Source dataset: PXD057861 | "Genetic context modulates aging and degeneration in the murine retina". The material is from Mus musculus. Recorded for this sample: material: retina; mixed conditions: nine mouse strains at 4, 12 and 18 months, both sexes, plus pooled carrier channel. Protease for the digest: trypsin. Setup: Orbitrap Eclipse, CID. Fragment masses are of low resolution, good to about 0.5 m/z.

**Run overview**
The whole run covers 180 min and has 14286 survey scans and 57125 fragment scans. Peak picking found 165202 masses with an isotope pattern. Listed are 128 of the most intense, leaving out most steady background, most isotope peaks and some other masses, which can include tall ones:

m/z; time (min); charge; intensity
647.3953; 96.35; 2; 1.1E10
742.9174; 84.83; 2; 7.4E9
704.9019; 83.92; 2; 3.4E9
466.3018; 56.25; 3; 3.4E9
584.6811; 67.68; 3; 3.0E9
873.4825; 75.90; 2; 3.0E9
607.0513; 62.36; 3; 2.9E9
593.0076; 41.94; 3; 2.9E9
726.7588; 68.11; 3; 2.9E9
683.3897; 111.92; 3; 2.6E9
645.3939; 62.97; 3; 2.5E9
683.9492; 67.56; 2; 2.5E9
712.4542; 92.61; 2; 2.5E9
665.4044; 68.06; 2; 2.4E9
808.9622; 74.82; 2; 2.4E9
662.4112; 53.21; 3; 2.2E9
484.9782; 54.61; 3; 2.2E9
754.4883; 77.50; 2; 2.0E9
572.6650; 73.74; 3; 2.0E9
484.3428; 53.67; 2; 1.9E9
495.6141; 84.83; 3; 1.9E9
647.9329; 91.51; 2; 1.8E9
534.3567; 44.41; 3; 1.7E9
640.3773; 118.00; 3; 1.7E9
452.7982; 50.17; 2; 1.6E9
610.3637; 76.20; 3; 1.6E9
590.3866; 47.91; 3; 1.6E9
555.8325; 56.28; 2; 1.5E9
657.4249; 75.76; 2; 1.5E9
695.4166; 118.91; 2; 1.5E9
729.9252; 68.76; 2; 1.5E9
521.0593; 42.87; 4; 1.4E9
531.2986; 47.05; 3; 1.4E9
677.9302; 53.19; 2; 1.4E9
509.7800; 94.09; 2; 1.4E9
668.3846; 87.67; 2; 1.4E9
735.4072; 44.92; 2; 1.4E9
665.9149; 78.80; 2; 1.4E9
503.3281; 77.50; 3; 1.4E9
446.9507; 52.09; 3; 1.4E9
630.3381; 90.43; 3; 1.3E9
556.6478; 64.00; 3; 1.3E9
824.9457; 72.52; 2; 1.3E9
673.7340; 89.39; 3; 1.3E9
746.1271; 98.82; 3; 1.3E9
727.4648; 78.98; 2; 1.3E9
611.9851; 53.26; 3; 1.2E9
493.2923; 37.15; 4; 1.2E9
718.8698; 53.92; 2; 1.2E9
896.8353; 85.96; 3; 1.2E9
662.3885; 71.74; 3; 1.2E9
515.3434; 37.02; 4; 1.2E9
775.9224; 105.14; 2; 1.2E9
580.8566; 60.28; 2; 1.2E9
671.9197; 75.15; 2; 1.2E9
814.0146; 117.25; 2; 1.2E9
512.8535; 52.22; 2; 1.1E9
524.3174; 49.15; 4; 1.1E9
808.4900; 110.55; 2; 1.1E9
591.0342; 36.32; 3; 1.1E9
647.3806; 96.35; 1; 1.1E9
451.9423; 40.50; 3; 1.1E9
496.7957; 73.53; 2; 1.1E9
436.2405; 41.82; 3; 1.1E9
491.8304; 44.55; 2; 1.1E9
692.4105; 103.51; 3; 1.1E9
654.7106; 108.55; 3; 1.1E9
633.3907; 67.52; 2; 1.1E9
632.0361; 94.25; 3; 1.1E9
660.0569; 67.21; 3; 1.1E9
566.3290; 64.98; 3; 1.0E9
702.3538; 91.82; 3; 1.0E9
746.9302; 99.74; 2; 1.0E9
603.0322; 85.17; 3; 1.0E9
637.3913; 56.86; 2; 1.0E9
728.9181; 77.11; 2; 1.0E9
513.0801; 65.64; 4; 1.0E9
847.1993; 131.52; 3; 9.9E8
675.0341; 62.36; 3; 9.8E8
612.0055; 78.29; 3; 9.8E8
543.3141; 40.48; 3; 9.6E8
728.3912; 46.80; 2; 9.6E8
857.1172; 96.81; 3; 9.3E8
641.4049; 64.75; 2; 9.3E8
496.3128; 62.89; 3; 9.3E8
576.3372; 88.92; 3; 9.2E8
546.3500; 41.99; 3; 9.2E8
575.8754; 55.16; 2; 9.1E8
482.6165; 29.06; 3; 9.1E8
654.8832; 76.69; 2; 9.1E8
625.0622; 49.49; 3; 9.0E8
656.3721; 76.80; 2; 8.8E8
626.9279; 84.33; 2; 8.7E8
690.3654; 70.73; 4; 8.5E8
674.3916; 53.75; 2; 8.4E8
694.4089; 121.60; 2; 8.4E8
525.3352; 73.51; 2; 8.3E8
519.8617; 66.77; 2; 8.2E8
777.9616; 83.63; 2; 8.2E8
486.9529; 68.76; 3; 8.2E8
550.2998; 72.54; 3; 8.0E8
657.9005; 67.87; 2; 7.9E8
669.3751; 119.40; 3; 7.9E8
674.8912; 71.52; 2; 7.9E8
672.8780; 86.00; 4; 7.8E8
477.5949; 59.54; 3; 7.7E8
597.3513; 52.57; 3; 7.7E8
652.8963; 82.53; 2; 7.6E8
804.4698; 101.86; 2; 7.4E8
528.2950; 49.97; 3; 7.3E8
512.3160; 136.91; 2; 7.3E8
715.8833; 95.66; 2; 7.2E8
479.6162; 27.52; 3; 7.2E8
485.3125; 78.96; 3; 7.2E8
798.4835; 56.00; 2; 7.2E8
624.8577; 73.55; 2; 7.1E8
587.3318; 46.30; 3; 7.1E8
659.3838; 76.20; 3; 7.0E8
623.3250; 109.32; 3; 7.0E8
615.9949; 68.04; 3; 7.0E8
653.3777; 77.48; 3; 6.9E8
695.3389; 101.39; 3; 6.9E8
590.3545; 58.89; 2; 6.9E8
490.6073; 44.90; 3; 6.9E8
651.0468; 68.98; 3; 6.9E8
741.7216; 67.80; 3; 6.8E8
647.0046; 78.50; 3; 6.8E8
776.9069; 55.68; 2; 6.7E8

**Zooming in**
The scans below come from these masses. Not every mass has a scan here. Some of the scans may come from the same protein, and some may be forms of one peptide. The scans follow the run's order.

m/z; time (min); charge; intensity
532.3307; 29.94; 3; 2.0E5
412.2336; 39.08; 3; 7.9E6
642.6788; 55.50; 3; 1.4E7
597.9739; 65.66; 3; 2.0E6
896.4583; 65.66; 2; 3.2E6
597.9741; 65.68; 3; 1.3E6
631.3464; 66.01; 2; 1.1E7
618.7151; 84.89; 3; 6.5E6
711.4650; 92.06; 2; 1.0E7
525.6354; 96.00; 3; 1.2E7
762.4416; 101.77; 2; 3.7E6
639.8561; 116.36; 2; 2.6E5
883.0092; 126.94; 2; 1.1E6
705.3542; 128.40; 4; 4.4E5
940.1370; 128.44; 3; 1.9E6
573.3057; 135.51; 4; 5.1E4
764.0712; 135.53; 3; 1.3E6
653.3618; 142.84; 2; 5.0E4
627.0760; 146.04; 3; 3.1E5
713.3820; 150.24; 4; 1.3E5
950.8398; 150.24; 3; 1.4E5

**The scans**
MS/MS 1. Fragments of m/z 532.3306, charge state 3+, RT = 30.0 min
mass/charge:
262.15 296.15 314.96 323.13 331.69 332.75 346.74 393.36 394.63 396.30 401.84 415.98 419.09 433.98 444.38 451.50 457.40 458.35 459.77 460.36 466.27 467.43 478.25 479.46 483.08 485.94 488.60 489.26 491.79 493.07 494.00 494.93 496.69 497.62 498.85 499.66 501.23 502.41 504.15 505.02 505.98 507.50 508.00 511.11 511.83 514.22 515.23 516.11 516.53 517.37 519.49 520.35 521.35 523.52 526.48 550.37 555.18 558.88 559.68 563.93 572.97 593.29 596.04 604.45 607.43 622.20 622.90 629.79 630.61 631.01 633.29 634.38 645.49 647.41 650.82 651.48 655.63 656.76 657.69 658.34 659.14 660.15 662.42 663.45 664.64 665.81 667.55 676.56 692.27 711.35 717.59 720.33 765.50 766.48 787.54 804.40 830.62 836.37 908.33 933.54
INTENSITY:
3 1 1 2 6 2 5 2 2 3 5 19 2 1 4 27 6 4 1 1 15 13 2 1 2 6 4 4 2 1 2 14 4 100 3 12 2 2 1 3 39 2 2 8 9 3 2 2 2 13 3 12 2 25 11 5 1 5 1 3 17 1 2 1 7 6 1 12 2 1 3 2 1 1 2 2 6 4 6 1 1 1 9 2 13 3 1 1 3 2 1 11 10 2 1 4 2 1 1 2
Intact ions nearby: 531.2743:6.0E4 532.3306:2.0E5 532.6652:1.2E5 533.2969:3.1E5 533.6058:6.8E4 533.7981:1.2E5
Fragment matches: y_1 at 451.50 | b_5^2+ at 466.27 | b_6^2+ at 523.52 | parent-H2O^3+ at 526.48 | y_2 at 550.37 | b_7^2+ at 572.97 | b_3 at 662.42 | b_3 13C at 663.45 | y_3 at 664.64 | y_3 13C at 665.81
Likeliest peptide: [TMTpro]-DELIRNVK[TMTpro], probability 0.85; alternatively something else, probability 0.15
Protein: 116 kDa U5 small nuclear ribonucleoprotein component (Eftud2, O08810)

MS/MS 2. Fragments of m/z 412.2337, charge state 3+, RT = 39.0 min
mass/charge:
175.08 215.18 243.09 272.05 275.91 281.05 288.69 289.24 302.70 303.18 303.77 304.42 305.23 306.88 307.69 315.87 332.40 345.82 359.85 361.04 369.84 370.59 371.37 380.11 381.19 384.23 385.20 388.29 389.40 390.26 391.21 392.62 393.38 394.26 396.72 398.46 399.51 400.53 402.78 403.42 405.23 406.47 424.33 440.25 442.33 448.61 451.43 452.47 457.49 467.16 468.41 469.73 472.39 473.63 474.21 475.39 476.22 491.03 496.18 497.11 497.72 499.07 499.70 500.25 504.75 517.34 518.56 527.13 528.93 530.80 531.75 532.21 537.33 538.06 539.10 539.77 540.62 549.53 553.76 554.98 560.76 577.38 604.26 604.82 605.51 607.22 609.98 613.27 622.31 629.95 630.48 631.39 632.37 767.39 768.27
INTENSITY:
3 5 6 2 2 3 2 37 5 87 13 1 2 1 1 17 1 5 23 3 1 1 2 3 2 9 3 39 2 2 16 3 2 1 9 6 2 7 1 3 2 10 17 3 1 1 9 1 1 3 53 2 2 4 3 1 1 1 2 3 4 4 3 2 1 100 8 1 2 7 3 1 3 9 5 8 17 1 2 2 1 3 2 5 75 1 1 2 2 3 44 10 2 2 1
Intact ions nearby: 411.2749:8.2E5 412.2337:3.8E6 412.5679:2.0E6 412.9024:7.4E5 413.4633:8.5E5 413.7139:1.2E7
Fragment matches: y_2 at 289.24 | b_2^2+ at 303.18 | y_5^2+ at 315.87 | b_3^2+ at 359.85 | y_6^2+ at 384.23 | y_3 at 388.29 | y_3 13C at 389.40 | parent-H2O^3+ at 406.47 | b_4^2+ at 424.33 | b_1 at 468.41 | y_4 at 517.34 | a_2 at 577.38 | b_2 at 605.51 | y_5 at 630.48 | y_5 13C at 631.39
Likeliest peptide: [TMTpro]-YHIEVNR, probability 0.99
Protein: 116 kDa U5 small nuclear ribonucleoprotein component (Eftud2, O08810)

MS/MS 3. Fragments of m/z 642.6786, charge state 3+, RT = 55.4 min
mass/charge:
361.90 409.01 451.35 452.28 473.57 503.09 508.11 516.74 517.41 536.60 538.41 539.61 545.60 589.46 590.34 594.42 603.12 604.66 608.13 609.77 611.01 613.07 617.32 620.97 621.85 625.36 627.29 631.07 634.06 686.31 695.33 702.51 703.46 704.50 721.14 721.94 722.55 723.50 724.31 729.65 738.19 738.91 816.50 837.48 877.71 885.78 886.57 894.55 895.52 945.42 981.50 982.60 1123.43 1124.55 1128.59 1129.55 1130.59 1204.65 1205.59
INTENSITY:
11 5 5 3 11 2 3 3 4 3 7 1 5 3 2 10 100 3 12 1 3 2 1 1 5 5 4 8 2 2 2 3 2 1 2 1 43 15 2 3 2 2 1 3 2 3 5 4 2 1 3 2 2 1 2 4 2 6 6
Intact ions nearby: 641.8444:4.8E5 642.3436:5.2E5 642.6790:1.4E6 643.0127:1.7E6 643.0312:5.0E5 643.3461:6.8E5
Fragment matches: y_4^2+ at 361.90 | y_1 at 451.35 | b_5^2+ at 473.57 | b_6^2+ at 516.74 | y_2 at 538.41 | b_2 at 589.46 | b_8^2+ at 603.12 | y_3 at 625.36 | b_3 at 702.51 | y_4 at 722.55 | y_4 13C at 723.50 | y_5 at 837.48 | y_6 at 894.55 | y_6 13C at 895.52 | y_7 at 981.50 | y_7 13C at 982.60 | b_8 at 1204.65
Likeliest peptide: [TMTpro]-FHLNESGDPSSK[TMTpro], probability 0.99
Protein: Protein SET (Set, Q9EQU5)

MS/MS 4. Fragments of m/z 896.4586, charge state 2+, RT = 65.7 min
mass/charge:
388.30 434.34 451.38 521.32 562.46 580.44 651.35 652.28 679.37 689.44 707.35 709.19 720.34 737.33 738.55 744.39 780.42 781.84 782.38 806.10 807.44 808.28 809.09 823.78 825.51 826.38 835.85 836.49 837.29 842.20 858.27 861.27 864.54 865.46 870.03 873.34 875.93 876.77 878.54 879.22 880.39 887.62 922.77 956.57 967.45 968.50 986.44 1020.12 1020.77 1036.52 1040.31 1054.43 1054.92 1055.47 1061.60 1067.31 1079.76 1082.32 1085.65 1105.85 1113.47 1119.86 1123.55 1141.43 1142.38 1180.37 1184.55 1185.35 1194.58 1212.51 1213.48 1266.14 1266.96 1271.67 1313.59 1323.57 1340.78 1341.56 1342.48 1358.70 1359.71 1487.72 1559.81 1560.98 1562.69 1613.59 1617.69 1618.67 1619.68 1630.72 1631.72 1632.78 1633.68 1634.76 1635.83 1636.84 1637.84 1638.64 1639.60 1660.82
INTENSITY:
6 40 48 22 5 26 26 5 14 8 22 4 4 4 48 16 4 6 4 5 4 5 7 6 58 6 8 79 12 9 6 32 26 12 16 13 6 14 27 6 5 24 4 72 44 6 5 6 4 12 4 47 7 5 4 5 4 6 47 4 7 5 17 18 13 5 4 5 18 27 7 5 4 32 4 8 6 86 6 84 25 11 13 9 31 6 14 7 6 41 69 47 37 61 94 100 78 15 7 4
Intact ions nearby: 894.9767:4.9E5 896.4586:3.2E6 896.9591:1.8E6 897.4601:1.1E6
Fragment matches: b_1 at 434.34 | y_1 at 451.38 | b_2 at 521.32 | y_2-H2O at 562.46 | y_2 at 580.44 | y_3 at 651.35 | y_3 13C at 652.28 | a_3 at 679.37 | b_3-H2O at 689.44 | b_3 at 707.35 | y_4 at 738.55 | y_5-H2O at 807.44 | y_5 at 825.51 | y_5 13C at 826.38 | b_4 at 836.49 | b_4 13C at 837.29 | parent-H2O^2+ at 887.62 | y_6 at 956.57 | b_5 at 967.45 | b_5 13C at 968.50 | b_6-H2O at 1036.52 | b_6 at 1054.43 | y_7 at 1085.65 | b_7-H2O at 1123.55 | b_7 at 1141.43 | b_7 13C at 1142.38 | b_8-H2O at 1194.58 | b_8 at 1212.51 | b_8 13C at 1213.48 | y_8 at 1271.67 | b_9-H2O at 1323.57 | y_9-H2O at 1340.78 | b_9 at 1341.56 | b_9 13C at 1342.48 | y_9 at 1358.70 | y_9 13C at 1359.71
Likeliest peptide: [TMTpro]-ESWEMSSAEK[TMTpro], probability 0.99
Protein: Peptidyl-prolyl cis-trans isomerase FKBP4 (Fkbp4, P30416)

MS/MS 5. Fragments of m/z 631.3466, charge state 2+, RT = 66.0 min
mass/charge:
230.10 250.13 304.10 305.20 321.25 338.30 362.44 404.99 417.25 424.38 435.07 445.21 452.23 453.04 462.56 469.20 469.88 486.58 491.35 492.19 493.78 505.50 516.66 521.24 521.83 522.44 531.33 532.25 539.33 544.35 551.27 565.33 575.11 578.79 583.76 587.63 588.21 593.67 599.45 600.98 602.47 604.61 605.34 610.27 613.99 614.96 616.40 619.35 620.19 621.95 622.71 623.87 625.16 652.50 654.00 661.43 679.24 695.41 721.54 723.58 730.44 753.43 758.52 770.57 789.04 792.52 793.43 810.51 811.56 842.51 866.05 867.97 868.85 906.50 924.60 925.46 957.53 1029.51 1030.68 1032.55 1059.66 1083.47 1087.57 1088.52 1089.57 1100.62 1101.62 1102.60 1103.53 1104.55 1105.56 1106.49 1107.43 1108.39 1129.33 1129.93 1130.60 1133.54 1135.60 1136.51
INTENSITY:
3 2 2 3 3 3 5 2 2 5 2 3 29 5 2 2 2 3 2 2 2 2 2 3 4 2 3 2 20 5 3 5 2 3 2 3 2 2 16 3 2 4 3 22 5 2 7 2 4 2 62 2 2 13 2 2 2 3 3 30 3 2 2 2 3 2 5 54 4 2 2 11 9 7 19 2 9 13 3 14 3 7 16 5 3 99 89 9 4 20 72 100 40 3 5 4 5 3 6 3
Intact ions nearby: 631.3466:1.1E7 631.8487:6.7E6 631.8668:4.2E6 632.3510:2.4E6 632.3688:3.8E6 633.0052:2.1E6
Fragment matches: y_2-NH3 at 321.25 | y_2 at 338.30 | a_1 at 424.38 | y_3 at 452.23 | y_3 13C at 453.04 | y_4 or b_2 at 539.33 | y_5 at 610.27 | parent-H2O^2+ at 622.71 | b_3 at 652.50 | b_4 or y_6 at 723.58 | y_7 at 810.51 | y_7 13C at 811.56 | b_6-H2O at 906.50 | b_6 at 924.60 | b_6 13C at 925.46 | a_7 at 1059.66 | b_7 at 1087.57 | b_7 13C at 1088.52
Likeliest peptide: [TMTpro]-FSIASNYR, probability 0.99
Protein: Serine protease inhibitor A3K (Serpina3k, P07759)

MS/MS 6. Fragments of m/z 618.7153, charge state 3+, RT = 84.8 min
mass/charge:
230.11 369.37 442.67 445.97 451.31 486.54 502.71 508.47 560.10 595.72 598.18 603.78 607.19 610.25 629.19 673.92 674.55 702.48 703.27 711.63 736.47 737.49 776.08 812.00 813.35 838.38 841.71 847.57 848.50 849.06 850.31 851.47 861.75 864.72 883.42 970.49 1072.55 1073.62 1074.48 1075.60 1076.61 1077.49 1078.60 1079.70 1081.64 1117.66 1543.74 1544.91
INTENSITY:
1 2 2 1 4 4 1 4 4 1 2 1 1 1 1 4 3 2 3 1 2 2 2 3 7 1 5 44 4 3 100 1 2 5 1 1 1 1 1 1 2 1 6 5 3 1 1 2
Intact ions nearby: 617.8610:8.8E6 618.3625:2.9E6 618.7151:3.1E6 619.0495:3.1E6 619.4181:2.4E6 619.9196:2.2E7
Fragment matches: y_1 at 451.31 | b_3^2+ at 486.54 | y_2 at 508.47 | b_4^2+ at 560.10 | b_6^2+ at 673.92 | b_7^2+ at 702.48 | y_4 at 736.47 | y_7 at 1117.66
Likeliest peptide: [TMTpro]-K[TMTpro]FSFDLGK[TMTpro], probability 0.90
Protein: Peptidyl-prolyl cis-trans isomerase FKBP4 (Fkbp4, P30416)

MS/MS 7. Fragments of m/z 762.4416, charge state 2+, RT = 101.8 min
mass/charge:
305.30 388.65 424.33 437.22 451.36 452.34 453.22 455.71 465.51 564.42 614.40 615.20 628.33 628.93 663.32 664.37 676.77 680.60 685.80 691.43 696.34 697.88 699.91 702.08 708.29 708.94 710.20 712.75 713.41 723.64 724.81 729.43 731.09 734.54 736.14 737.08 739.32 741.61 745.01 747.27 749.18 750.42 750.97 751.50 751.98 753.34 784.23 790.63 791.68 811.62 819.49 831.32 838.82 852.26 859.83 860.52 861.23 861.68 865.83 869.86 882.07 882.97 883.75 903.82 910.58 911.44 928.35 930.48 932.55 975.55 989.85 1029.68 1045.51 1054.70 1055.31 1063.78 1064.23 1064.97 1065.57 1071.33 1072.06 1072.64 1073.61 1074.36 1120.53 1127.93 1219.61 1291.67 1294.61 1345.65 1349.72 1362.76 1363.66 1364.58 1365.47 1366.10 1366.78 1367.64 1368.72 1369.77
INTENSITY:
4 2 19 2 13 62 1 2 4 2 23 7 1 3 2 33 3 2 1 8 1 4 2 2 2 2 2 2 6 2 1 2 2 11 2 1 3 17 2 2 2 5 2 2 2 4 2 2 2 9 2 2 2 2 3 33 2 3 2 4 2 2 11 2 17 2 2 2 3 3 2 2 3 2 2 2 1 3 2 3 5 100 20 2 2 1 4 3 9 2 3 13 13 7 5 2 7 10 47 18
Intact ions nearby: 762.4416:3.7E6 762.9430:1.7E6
Fragment matches: a_1 at 424.33 | y_1 at 451.36 | b_1 at 452.34 | b_1 13C at 453.22 | y_2 at 614.40 | b_3 at 664.37 | y_3 at 713.41 | b_4 at 811.62 | y_4 at 860.52 | b_5 at 910.58 | b_5 13C at 911.44 | y_5 at 975.55 | y_6 at 1072.64 | b_6 at 1073.61
Likeliest peptide: [TMTpro]-FPDFVYK[TMTpro], probability 0.99
Protein: Dihydropyrimidinase-related protein 2 (Dpysl2, O08553) (or a close relative)

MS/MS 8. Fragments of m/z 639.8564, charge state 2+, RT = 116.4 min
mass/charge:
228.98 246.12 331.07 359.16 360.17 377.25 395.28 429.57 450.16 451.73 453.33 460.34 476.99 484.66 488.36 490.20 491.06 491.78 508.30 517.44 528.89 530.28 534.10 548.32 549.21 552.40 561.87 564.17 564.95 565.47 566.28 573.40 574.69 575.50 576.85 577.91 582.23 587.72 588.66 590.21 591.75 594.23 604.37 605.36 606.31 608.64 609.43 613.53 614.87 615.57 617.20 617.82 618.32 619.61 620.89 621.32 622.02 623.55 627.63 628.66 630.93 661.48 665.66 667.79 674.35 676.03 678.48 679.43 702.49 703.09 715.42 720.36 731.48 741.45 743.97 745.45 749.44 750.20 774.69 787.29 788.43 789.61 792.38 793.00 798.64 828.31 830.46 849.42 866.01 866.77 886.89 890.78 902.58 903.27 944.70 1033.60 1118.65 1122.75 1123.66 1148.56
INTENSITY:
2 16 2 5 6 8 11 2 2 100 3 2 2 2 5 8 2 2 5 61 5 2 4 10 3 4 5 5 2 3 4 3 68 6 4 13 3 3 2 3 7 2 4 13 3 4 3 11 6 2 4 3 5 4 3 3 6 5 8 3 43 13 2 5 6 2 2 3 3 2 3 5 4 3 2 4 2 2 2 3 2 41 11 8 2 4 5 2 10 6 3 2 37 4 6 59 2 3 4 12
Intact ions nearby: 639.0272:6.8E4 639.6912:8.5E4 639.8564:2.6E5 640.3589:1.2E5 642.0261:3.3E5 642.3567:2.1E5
Fragment matches: y_2 at 246.12 | y_3-NH3 at 360.17 | y_3 at 377.25 | b_3-H2O at 530.28 | b_3 at 548.32 | b_3 13C at 549.21 | y_5 at 618.32 | parent-H2O^2+ at 630.93 | b_4 at 661.48 | y_6 at 731.48 | b_5 at 789.61 | b_6 at 902.58 | b_7 at 1033.60
Likeliest peptide: [TMTpro]-GEGLQLMNL, probability 0.99
Protein: Beta-catenin-like protein 1 (Ctnnbl1, Q9CWL8)

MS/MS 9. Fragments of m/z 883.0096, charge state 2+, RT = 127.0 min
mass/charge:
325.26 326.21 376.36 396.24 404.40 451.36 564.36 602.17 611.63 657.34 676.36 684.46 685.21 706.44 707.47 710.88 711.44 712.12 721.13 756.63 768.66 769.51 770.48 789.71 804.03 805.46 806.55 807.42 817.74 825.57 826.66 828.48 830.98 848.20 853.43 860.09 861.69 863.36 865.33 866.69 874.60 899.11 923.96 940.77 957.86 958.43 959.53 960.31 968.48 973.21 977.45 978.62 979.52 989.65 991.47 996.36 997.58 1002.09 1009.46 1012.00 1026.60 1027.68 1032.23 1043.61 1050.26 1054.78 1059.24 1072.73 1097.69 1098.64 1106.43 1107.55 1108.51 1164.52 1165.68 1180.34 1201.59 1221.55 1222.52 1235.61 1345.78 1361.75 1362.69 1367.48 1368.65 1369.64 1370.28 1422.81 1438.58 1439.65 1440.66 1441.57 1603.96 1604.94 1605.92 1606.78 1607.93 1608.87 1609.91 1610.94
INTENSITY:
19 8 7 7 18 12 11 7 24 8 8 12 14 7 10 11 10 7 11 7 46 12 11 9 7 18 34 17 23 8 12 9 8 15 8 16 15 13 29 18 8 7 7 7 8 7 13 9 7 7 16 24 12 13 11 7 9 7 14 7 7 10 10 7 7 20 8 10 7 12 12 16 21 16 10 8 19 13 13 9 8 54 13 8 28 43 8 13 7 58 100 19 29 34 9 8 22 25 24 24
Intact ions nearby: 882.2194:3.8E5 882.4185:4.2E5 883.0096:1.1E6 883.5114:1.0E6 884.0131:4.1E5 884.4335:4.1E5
Fragment matches: a_1 at 376.36 | b_1 at 404.40 | b_2 at 564.36 | b_3 at 711.44 | y_7 at 756.63 | b_4 at 768.66 | b_4 13C at 769.51 | y_9 at 997.58 | b_6 at 1009.46 | y_10 at 1054.78 | y_12 at 1361.75 | y_12 13C at 1362.69
Likeliest peptide: [TMTpro]-VC[Carbamidomethyl]FGIQLLNAVAR, probability 0.90
Protein: Monoglyceride lipase (Mgll, O35678)

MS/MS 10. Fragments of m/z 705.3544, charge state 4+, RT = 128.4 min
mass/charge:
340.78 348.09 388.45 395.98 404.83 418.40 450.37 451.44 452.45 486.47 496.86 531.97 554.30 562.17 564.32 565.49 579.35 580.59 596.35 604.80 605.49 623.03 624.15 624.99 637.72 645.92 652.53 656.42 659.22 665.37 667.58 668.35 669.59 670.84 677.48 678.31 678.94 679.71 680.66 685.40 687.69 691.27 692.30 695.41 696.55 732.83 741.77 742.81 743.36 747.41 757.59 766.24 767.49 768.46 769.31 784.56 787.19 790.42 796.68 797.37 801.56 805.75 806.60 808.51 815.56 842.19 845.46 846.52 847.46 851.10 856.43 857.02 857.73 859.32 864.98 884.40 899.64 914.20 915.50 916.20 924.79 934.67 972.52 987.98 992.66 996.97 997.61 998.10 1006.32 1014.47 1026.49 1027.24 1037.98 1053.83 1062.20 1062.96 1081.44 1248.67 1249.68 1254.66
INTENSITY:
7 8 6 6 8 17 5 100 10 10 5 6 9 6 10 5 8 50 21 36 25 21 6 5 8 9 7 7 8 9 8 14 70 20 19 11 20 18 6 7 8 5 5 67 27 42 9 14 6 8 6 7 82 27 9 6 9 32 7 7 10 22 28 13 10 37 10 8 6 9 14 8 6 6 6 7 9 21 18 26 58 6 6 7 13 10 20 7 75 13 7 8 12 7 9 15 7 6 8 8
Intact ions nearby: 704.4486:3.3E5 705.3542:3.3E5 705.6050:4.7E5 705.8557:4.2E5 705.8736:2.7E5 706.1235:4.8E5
Fragment matches: y_4^2+ at 404.83 | b_1 at 418.40 | y_1 at 451.44 | y_1 13C at 452.45 | y_5^2+ at 486.47 | y_2 at 580.59 | b_3 at 652.53 | b_9-H2O^2+ at 669.59 | y_3-H2O at 677.48 | y_3-H2O 13C at 678.31 | y_3 at 695.41 | y_3 13C at 696.55 | y_9^2+ at 732.83 | b_10^2+ at 742.81 | b_4 at 767.49 | b_4 13C at 768.46 | y_4 at 808.51 | b_12-H2O^2+ at 842.19 | b_12^2+ at 851.10 | y_11^2+ at 856.43 | y_12^2+ at 914.20 | b_13^2+ at 924.79 | b_6 at 992.66 | b_14^2+ at 1006.32 | y_14^2+ at 1026.49 | b_15^2+ at 1062.96
Likeliest peptide: [TMTpro]-ISFDPQDTFESEFYLDEK[TMTpro], probability 0.99
Protein: Serine protease inhibitor A3K (Serpina3k, P07759) (or a close relative)

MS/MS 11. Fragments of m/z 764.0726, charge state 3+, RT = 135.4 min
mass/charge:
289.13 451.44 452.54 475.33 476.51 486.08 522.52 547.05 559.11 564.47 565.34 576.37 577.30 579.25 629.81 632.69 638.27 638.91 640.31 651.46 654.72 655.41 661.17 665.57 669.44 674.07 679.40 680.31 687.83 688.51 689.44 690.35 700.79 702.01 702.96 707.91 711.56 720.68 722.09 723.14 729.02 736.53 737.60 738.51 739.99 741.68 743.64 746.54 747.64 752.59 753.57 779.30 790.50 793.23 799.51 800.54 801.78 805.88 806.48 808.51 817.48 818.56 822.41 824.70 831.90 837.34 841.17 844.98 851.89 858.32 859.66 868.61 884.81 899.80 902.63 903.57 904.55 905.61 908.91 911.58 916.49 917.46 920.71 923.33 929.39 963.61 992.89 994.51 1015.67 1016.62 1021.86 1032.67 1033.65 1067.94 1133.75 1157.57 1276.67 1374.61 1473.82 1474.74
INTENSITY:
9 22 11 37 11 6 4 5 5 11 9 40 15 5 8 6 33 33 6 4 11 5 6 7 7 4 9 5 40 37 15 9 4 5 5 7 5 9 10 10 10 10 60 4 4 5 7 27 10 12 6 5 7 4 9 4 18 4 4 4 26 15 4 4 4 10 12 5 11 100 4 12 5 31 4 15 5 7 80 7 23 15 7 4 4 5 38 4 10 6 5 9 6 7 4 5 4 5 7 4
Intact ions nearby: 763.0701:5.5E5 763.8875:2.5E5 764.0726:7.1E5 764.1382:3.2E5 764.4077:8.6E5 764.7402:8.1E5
Fragment matches: y_2 at 289.13 | y_3 or b_2 at 475.33 | y_4 at 576.37 | y_4 13C at 577.30 | b_9^2+ at 638.27 | b_10^2+ at 687.83 | y_5 at 689.44 | b_11^2+ at 737.60 | b_5 at 790.50 | y_6-H2O or y_13-H2O^2+ at 799.51 | b_12^2+ at 801.78 | y_13^2+ at 808.51 | y_6 at 817.48 | y_6 13C at 818.56 | b_13^2+ at 858.32 | b_6 at 903.57 | b_6 13C at 904.55 | y_15^2+ or b_14^2+ at 908.91 | y_7 at 916.49 | y_7 13C at 917.46 | b_15-H2O^2+ at 992.89 | y_8 at 1015.67 | y_8 13C at 1016.62 | b_7 at 1032.67 | b_7 13C at 1033.65 | b_11 at 1473.82 | b_11 13C at 1474.74
Likeliest peptide: [TMTpro]-GLAEDIENEVVQITWNR, probability 0.99
Protein: 116 kDa U5 small nuclear ribonucleoprotein component (Eftud2, O08810)

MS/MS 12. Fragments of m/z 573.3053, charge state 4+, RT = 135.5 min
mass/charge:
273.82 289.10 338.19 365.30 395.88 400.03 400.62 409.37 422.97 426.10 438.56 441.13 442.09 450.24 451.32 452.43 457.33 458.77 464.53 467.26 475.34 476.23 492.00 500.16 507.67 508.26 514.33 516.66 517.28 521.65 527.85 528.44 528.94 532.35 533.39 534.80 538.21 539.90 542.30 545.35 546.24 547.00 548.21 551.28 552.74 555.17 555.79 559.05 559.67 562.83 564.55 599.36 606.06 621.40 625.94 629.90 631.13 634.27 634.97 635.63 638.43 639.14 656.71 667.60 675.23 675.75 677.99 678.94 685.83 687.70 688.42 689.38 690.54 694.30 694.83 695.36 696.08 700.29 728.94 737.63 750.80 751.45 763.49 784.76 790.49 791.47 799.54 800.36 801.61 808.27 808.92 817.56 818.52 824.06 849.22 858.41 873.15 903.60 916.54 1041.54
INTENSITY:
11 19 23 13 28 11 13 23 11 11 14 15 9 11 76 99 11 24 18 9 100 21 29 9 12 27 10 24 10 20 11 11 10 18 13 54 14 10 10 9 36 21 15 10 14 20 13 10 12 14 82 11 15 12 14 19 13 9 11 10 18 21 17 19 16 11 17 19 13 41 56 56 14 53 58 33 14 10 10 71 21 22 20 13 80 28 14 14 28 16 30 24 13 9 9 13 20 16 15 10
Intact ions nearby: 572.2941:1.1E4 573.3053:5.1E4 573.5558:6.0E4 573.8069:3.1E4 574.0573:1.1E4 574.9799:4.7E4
The same neutral mass as scan 11, in a different charge state and at about the same time. Recurring here: scan 11's b_9^2+, b_10^2+, b_11^2+, b_12^2+, y_2, y_5, y_6 and y_7.
Fragment matches: y_2 at 289.10 | b_2-H2O or y_3-H2O at 457.33 | b_2 or y_3 at 475.34 | b_9^2+ at 638.43 | b_10^2+ at 687.70 | y_5 at 689.38 | y_5 13C at 690.54 | y_11^2+ at 694.83 | b_11^2+ at 737.63 | b_5 at 790.49 | b_5 13C at 791.47 | b_12^2+ at 801.61 | y_6 at 817.56 | y_6 13C at 818.52 | y_14^2+ at 873.15 | b_6 at 903.60 | y_7 at 916.54
Likeliest peptide: [TMTpro]-GLAEDIENEVVQITWNR, probability 0.99
Protein: 116 kDa U5 small nuclear ribonucleoprotein component (Eftud2, O08810)

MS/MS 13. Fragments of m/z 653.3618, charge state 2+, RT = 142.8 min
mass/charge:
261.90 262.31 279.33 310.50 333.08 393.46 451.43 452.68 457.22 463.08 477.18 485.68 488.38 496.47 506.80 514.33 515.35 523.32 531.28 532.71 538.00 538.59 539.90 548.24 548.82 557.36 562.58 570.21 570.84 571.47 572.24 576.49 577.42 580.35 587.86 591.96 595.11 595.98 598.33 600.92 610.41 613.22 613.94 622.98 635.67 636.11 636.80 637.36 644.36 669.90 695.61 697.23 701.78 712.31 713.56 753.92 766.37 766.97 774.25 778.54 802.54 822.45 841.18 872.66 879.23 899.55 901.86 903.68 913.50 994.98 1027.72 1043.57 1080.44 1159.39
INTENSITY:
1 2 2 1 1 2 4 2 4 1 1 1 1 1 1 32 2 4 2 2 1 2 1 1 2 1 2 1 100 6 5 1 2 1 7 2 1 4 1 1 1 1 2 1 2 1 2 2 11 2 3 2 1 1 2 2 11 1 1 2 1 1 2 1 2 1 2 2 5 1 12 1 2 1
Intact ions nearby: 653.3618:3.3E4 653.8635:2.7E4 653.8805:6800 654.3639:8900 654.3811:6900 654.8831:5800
Fragment matches: y_2 at 279.33 | b_2-H2O at 514.33 | y_4-NH3 at 523.32 | b_2 at 532.71 | parent-H2O^2+ at 644.36 | b_3 at 695.61 | b_4 at 766.37 | b_5 at 913.50 | b_6 at 1027.72
Likeliest peptide: [TMTpro]-NLYAFNLF, probability 0.95
Protein: Vam6/Vps39-like protein (Vps39, Q8R5L3)

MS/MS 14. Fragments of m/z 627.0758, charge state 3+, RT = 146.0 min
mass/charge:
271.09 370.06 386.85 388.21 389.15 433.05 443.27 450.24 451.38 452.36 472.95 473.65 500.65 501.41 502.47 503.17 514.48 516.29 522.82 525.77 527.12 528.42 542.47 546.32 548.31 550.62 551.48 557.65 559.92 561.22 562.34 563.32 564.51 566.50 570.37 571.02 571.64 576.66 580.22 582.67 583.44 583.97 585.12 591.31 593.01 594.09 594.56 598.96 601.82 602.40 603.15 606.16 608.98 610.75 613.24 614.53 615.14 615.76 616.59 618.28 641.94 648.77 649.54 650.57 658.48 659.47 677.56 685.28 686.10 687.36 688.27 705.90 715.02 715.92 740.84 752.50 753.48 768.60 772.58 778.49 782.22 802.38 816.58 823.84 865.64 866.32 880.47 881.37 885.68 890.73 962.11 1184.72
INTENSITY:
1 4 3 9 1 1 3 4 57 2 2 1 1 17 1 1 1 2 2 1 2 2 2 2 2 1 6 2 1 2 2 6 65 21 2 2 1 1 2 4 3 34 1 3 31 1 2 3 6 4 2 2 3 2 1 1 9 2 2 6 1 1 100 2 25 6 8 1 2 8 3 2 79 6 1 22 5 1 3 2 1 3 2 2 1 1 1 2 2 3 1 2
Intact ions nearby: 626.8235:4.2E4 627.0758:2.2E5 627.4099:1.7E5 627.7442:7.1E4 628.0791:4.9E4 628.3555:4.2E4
Fragment matches: b_5^2+ at 443.27 | y_1 at 451.38 | y_1 13C at 452.36 | b_7^2+ at 551.48 | y_2 at 564.51 | b_8-H2O^2+ at 593.01 | b_9-H2O^2+ at 649.54 | b_9^2+ at 658.48 | y_3 at 677.56 | b_10^2+ at 715.02 | b_4 at 772.58
Likeliest peptide: [TMTpro]-LLQIIDTTLLK[TMTpro], probability 0.99
Protein: Vam6/Vps39-like protein (Vps39, Q8R5L3)

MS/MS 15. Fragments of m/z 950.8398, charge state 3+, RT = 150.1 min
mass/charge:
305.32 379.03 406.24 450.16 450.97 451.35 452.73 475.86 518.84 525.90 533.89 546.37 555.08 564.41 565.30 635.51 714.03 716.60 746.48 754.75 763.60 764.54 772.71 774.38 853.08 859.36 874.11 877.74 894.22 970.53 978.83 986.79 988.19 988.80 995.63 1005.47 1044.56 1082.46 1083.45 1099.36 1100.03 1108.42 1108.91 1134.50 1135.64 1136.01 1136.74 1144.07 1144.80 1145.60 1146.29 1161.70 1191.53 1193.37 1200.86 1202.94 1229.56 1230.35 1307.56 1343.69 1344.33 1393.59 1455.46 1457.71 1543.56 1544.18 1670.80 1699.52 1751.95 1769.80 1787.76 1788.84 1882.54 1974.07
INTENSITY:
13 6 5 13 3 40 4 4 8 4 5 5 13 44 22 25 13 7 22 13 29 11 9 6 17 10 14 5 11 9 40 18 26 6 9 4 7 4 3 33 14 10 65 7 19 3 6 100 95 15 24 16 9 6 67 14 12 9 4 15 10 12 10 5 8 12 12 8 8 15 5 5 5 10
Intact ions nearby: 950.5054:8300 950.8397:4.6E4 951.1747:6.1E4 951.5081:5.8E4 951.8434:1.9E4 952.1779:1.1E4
Fragment matches: b_1 at 406.24 | y_1 at 451.35 | y_2-H2O at 546.37 | y_2 at 564.41 | y_3 at 635.51 | b_10-H2O^2+ at 714.03 | y_4-H2O at 746.48 | y_10^2+ at 754.75 | b_11-H2O^2+ at 763.60 | b_11^2+ at 772.71 | y_5 at 877.74 | b_13^2+ or b_5 at 894.22 | y_14^2+ or b_14-H2O^2+ at 978.83 | b_6 at 995.63 | b_7 at 1082.46 | b_7 13C at 1083.45 | b_16-H2O^2+ at 1099.36 | b_16^2+ at 1108.91 | b_17^2+ at 1144.07 | b_18-H2O^2+ at 1191.53 | b_18^2+ at 1200.86 | b_8 at 1229.56 | y_8 at 1307.56 | b_9 at 1343.69 | y_12-NH3 at 1751.95 | b_13-H2O at 1769.80 | b_13 at 1787.76 | b_13 13C at 1788.84 | b_14 at 1974.07
Likeliest peptide: [TMTpro]-TIPDYTSFNTVDEWLEAIK[TMTpro], probability 0.99
Protein: Ephrin type-B receptor 2 (Ephb2, P54763)

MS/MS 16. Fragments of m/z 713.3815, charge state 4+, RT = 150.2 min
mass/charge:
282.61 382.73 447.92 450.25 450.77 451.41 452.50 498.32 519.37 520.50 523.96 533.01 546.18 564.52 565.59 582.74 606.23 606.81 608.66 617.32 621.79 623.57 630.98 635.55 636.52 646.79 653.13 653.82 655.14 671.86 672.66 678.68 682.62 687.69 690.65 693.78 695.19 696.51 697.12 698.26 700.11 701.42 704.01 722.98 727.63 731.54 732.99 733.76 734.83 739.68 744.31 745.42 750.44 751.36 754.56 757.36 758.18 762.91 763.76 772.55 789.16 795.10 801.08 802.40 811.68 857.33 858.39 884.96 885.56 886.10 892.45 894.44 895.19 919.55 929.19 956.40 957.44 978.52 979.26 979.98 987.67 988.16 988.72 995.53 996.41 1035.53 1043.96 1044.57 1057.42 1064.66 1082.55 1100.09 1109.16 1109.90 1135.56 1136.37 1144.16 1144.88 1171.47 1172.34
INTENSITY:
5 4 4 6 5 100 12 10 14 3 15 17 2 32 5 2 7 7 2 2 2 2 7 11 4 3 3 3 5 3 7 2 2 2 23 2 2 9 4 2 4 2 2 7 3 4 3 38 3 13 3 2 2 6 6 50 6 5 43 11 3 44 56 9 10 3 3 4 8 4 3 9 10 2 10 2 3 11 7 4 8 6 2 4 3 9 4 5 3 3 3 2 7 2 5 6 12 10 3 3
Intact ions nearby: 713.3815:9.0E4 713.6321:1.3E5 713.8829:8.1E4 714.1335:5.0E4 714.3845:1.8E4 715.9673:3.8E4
Same neutral mass as scan 15, in a different charge state and at about the same time. The peaks in common include that scan's b_6, b_7, b_11^2+, b_17^2+, y_1, y_2 and y_3.
Fragment matches: y_1 at 451.41 | y_1 13C at 452.50 | b_6^2+ at 498.32 | b_2 at 519.37 | b_2 13C at 520.50 | y_2 at 564.52 | y_2 13C at 565.59 | y_3 at 635.55 | y_3 13C at 636.52 | b_4 at 731.54 | b_11-H2O^2+ at 763.76 | b_11^2+ at 772.55 | y_11^2+ at 811.68 | b_5 or b_13^2+ at 894.44 | b_6 at 995.53 | b_6 13C at 996.41 | b_7 at 1082.55 | b_17^2+ at 1144.16
Likeliest peptide: [TMTpro]-TIPDYTSFNTVDEWLEAIK[TMTpro], probability 0.99
Protein: Ephrin type-B receptor 2 (Ephb2, P54763)

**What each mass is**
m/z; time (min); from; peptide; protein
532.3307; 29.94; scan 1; [TMTpro]-DELIRNVK[TMTpro]; Eftud2
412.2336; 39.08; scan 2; [TMTpro]-YHIEVNR; Eftud2
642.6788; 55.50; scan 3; [TMTpro]-FHLNESGDPSSK[TMTpro]; Set
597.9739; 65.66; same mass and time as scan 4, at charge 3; [TMTpro]-ESWEMSSAEK[TMTpro]; Fkbp4
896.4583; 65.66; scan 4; [TMTpro]-ESWEMSSAEK[TMTpro]; Fkbp4
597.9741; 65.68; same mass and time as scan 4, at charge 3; [TMTpro]-ESWEMSSAEK[TMTpro]; Fkbp4
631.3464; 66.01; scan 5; [TMTpro]-FSIASNYR; Serpina3k
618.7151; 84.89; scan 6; [TMTpro]-K[TMTpro]FSFDLGK[TMTpro]; Fkbp4
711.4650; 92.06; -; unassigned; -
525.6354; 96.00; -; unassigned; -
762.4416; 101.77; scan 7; [TMTpro]-FPDFVYK[TMTpro]; Dpysl2 (or a close relative)
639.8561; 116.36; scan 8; [TMTpro]-GEGLQLMNL; Ctnnbl1
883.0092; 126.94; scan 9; [TMTpro]-VC[Carbamidomethyl]FGIQLLNAVAR; Mgll
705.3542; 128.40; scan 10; [TMTpro]-ISFDPQDTFESEFYLDEK[TMTpro]; Serpina3k (or a close relative)
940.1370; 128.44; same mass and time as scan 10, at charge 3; [TMTpro]-ISFDPQDTFESEFYLDEK[TMTpro]; Serpina3k (or a close relative)
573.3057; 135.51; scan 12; [TMTpro]-GLAEDIENEVVQITWNR; Eftud2
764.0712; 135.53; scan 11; [TMTpro]-GLAEDIENEVVQITWNR; Eftud2
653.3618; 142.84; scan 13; [TMTpro]-NLYAFNLF; Vps39
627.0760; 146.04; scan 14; [TMTpro]-LLQIIDTTLLK[TMTpro]; Vps39
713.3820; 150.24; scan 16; [TMTpro]-TIPDYTSFNTVDEWLEAIK[TMTpro]; Ephb2
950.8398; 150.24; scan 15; [TMTpro]-TIPDYTSFNTVDEWLEAIK[TMTpro]; Ephb2

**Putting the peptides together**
- Scans 1, 2, 11 and 12: 3 peptides of 116 kDa U5 small nuclear ribonucleoprotein component (Eftud2, O08810). These scans cover residues 536-542, 694-710 and 780-787 of its 971 residues.
- Scans 4 and 6: 2 peptides of Peptidyl-prolyl cis-trans isomerase FKBP4 (Fkbp4, P30416). These scans cover residues 76-83 and 257-266 of its 458 residues.
- Scans 5 and 10: 2 peptides of Serine protease inhibitor A3K (Serpina3k, P07759). These scans cover residues 218-235 and 315-322 of its 418 residues. 1 of the peptides could also come from a close relative.
- Scans 13 and 14: 2 peptides of Vam6/Vps39-like protein (Vps39, Q8R5L3). These scans cover residues 350-357 and 456-466 of its 886 residues.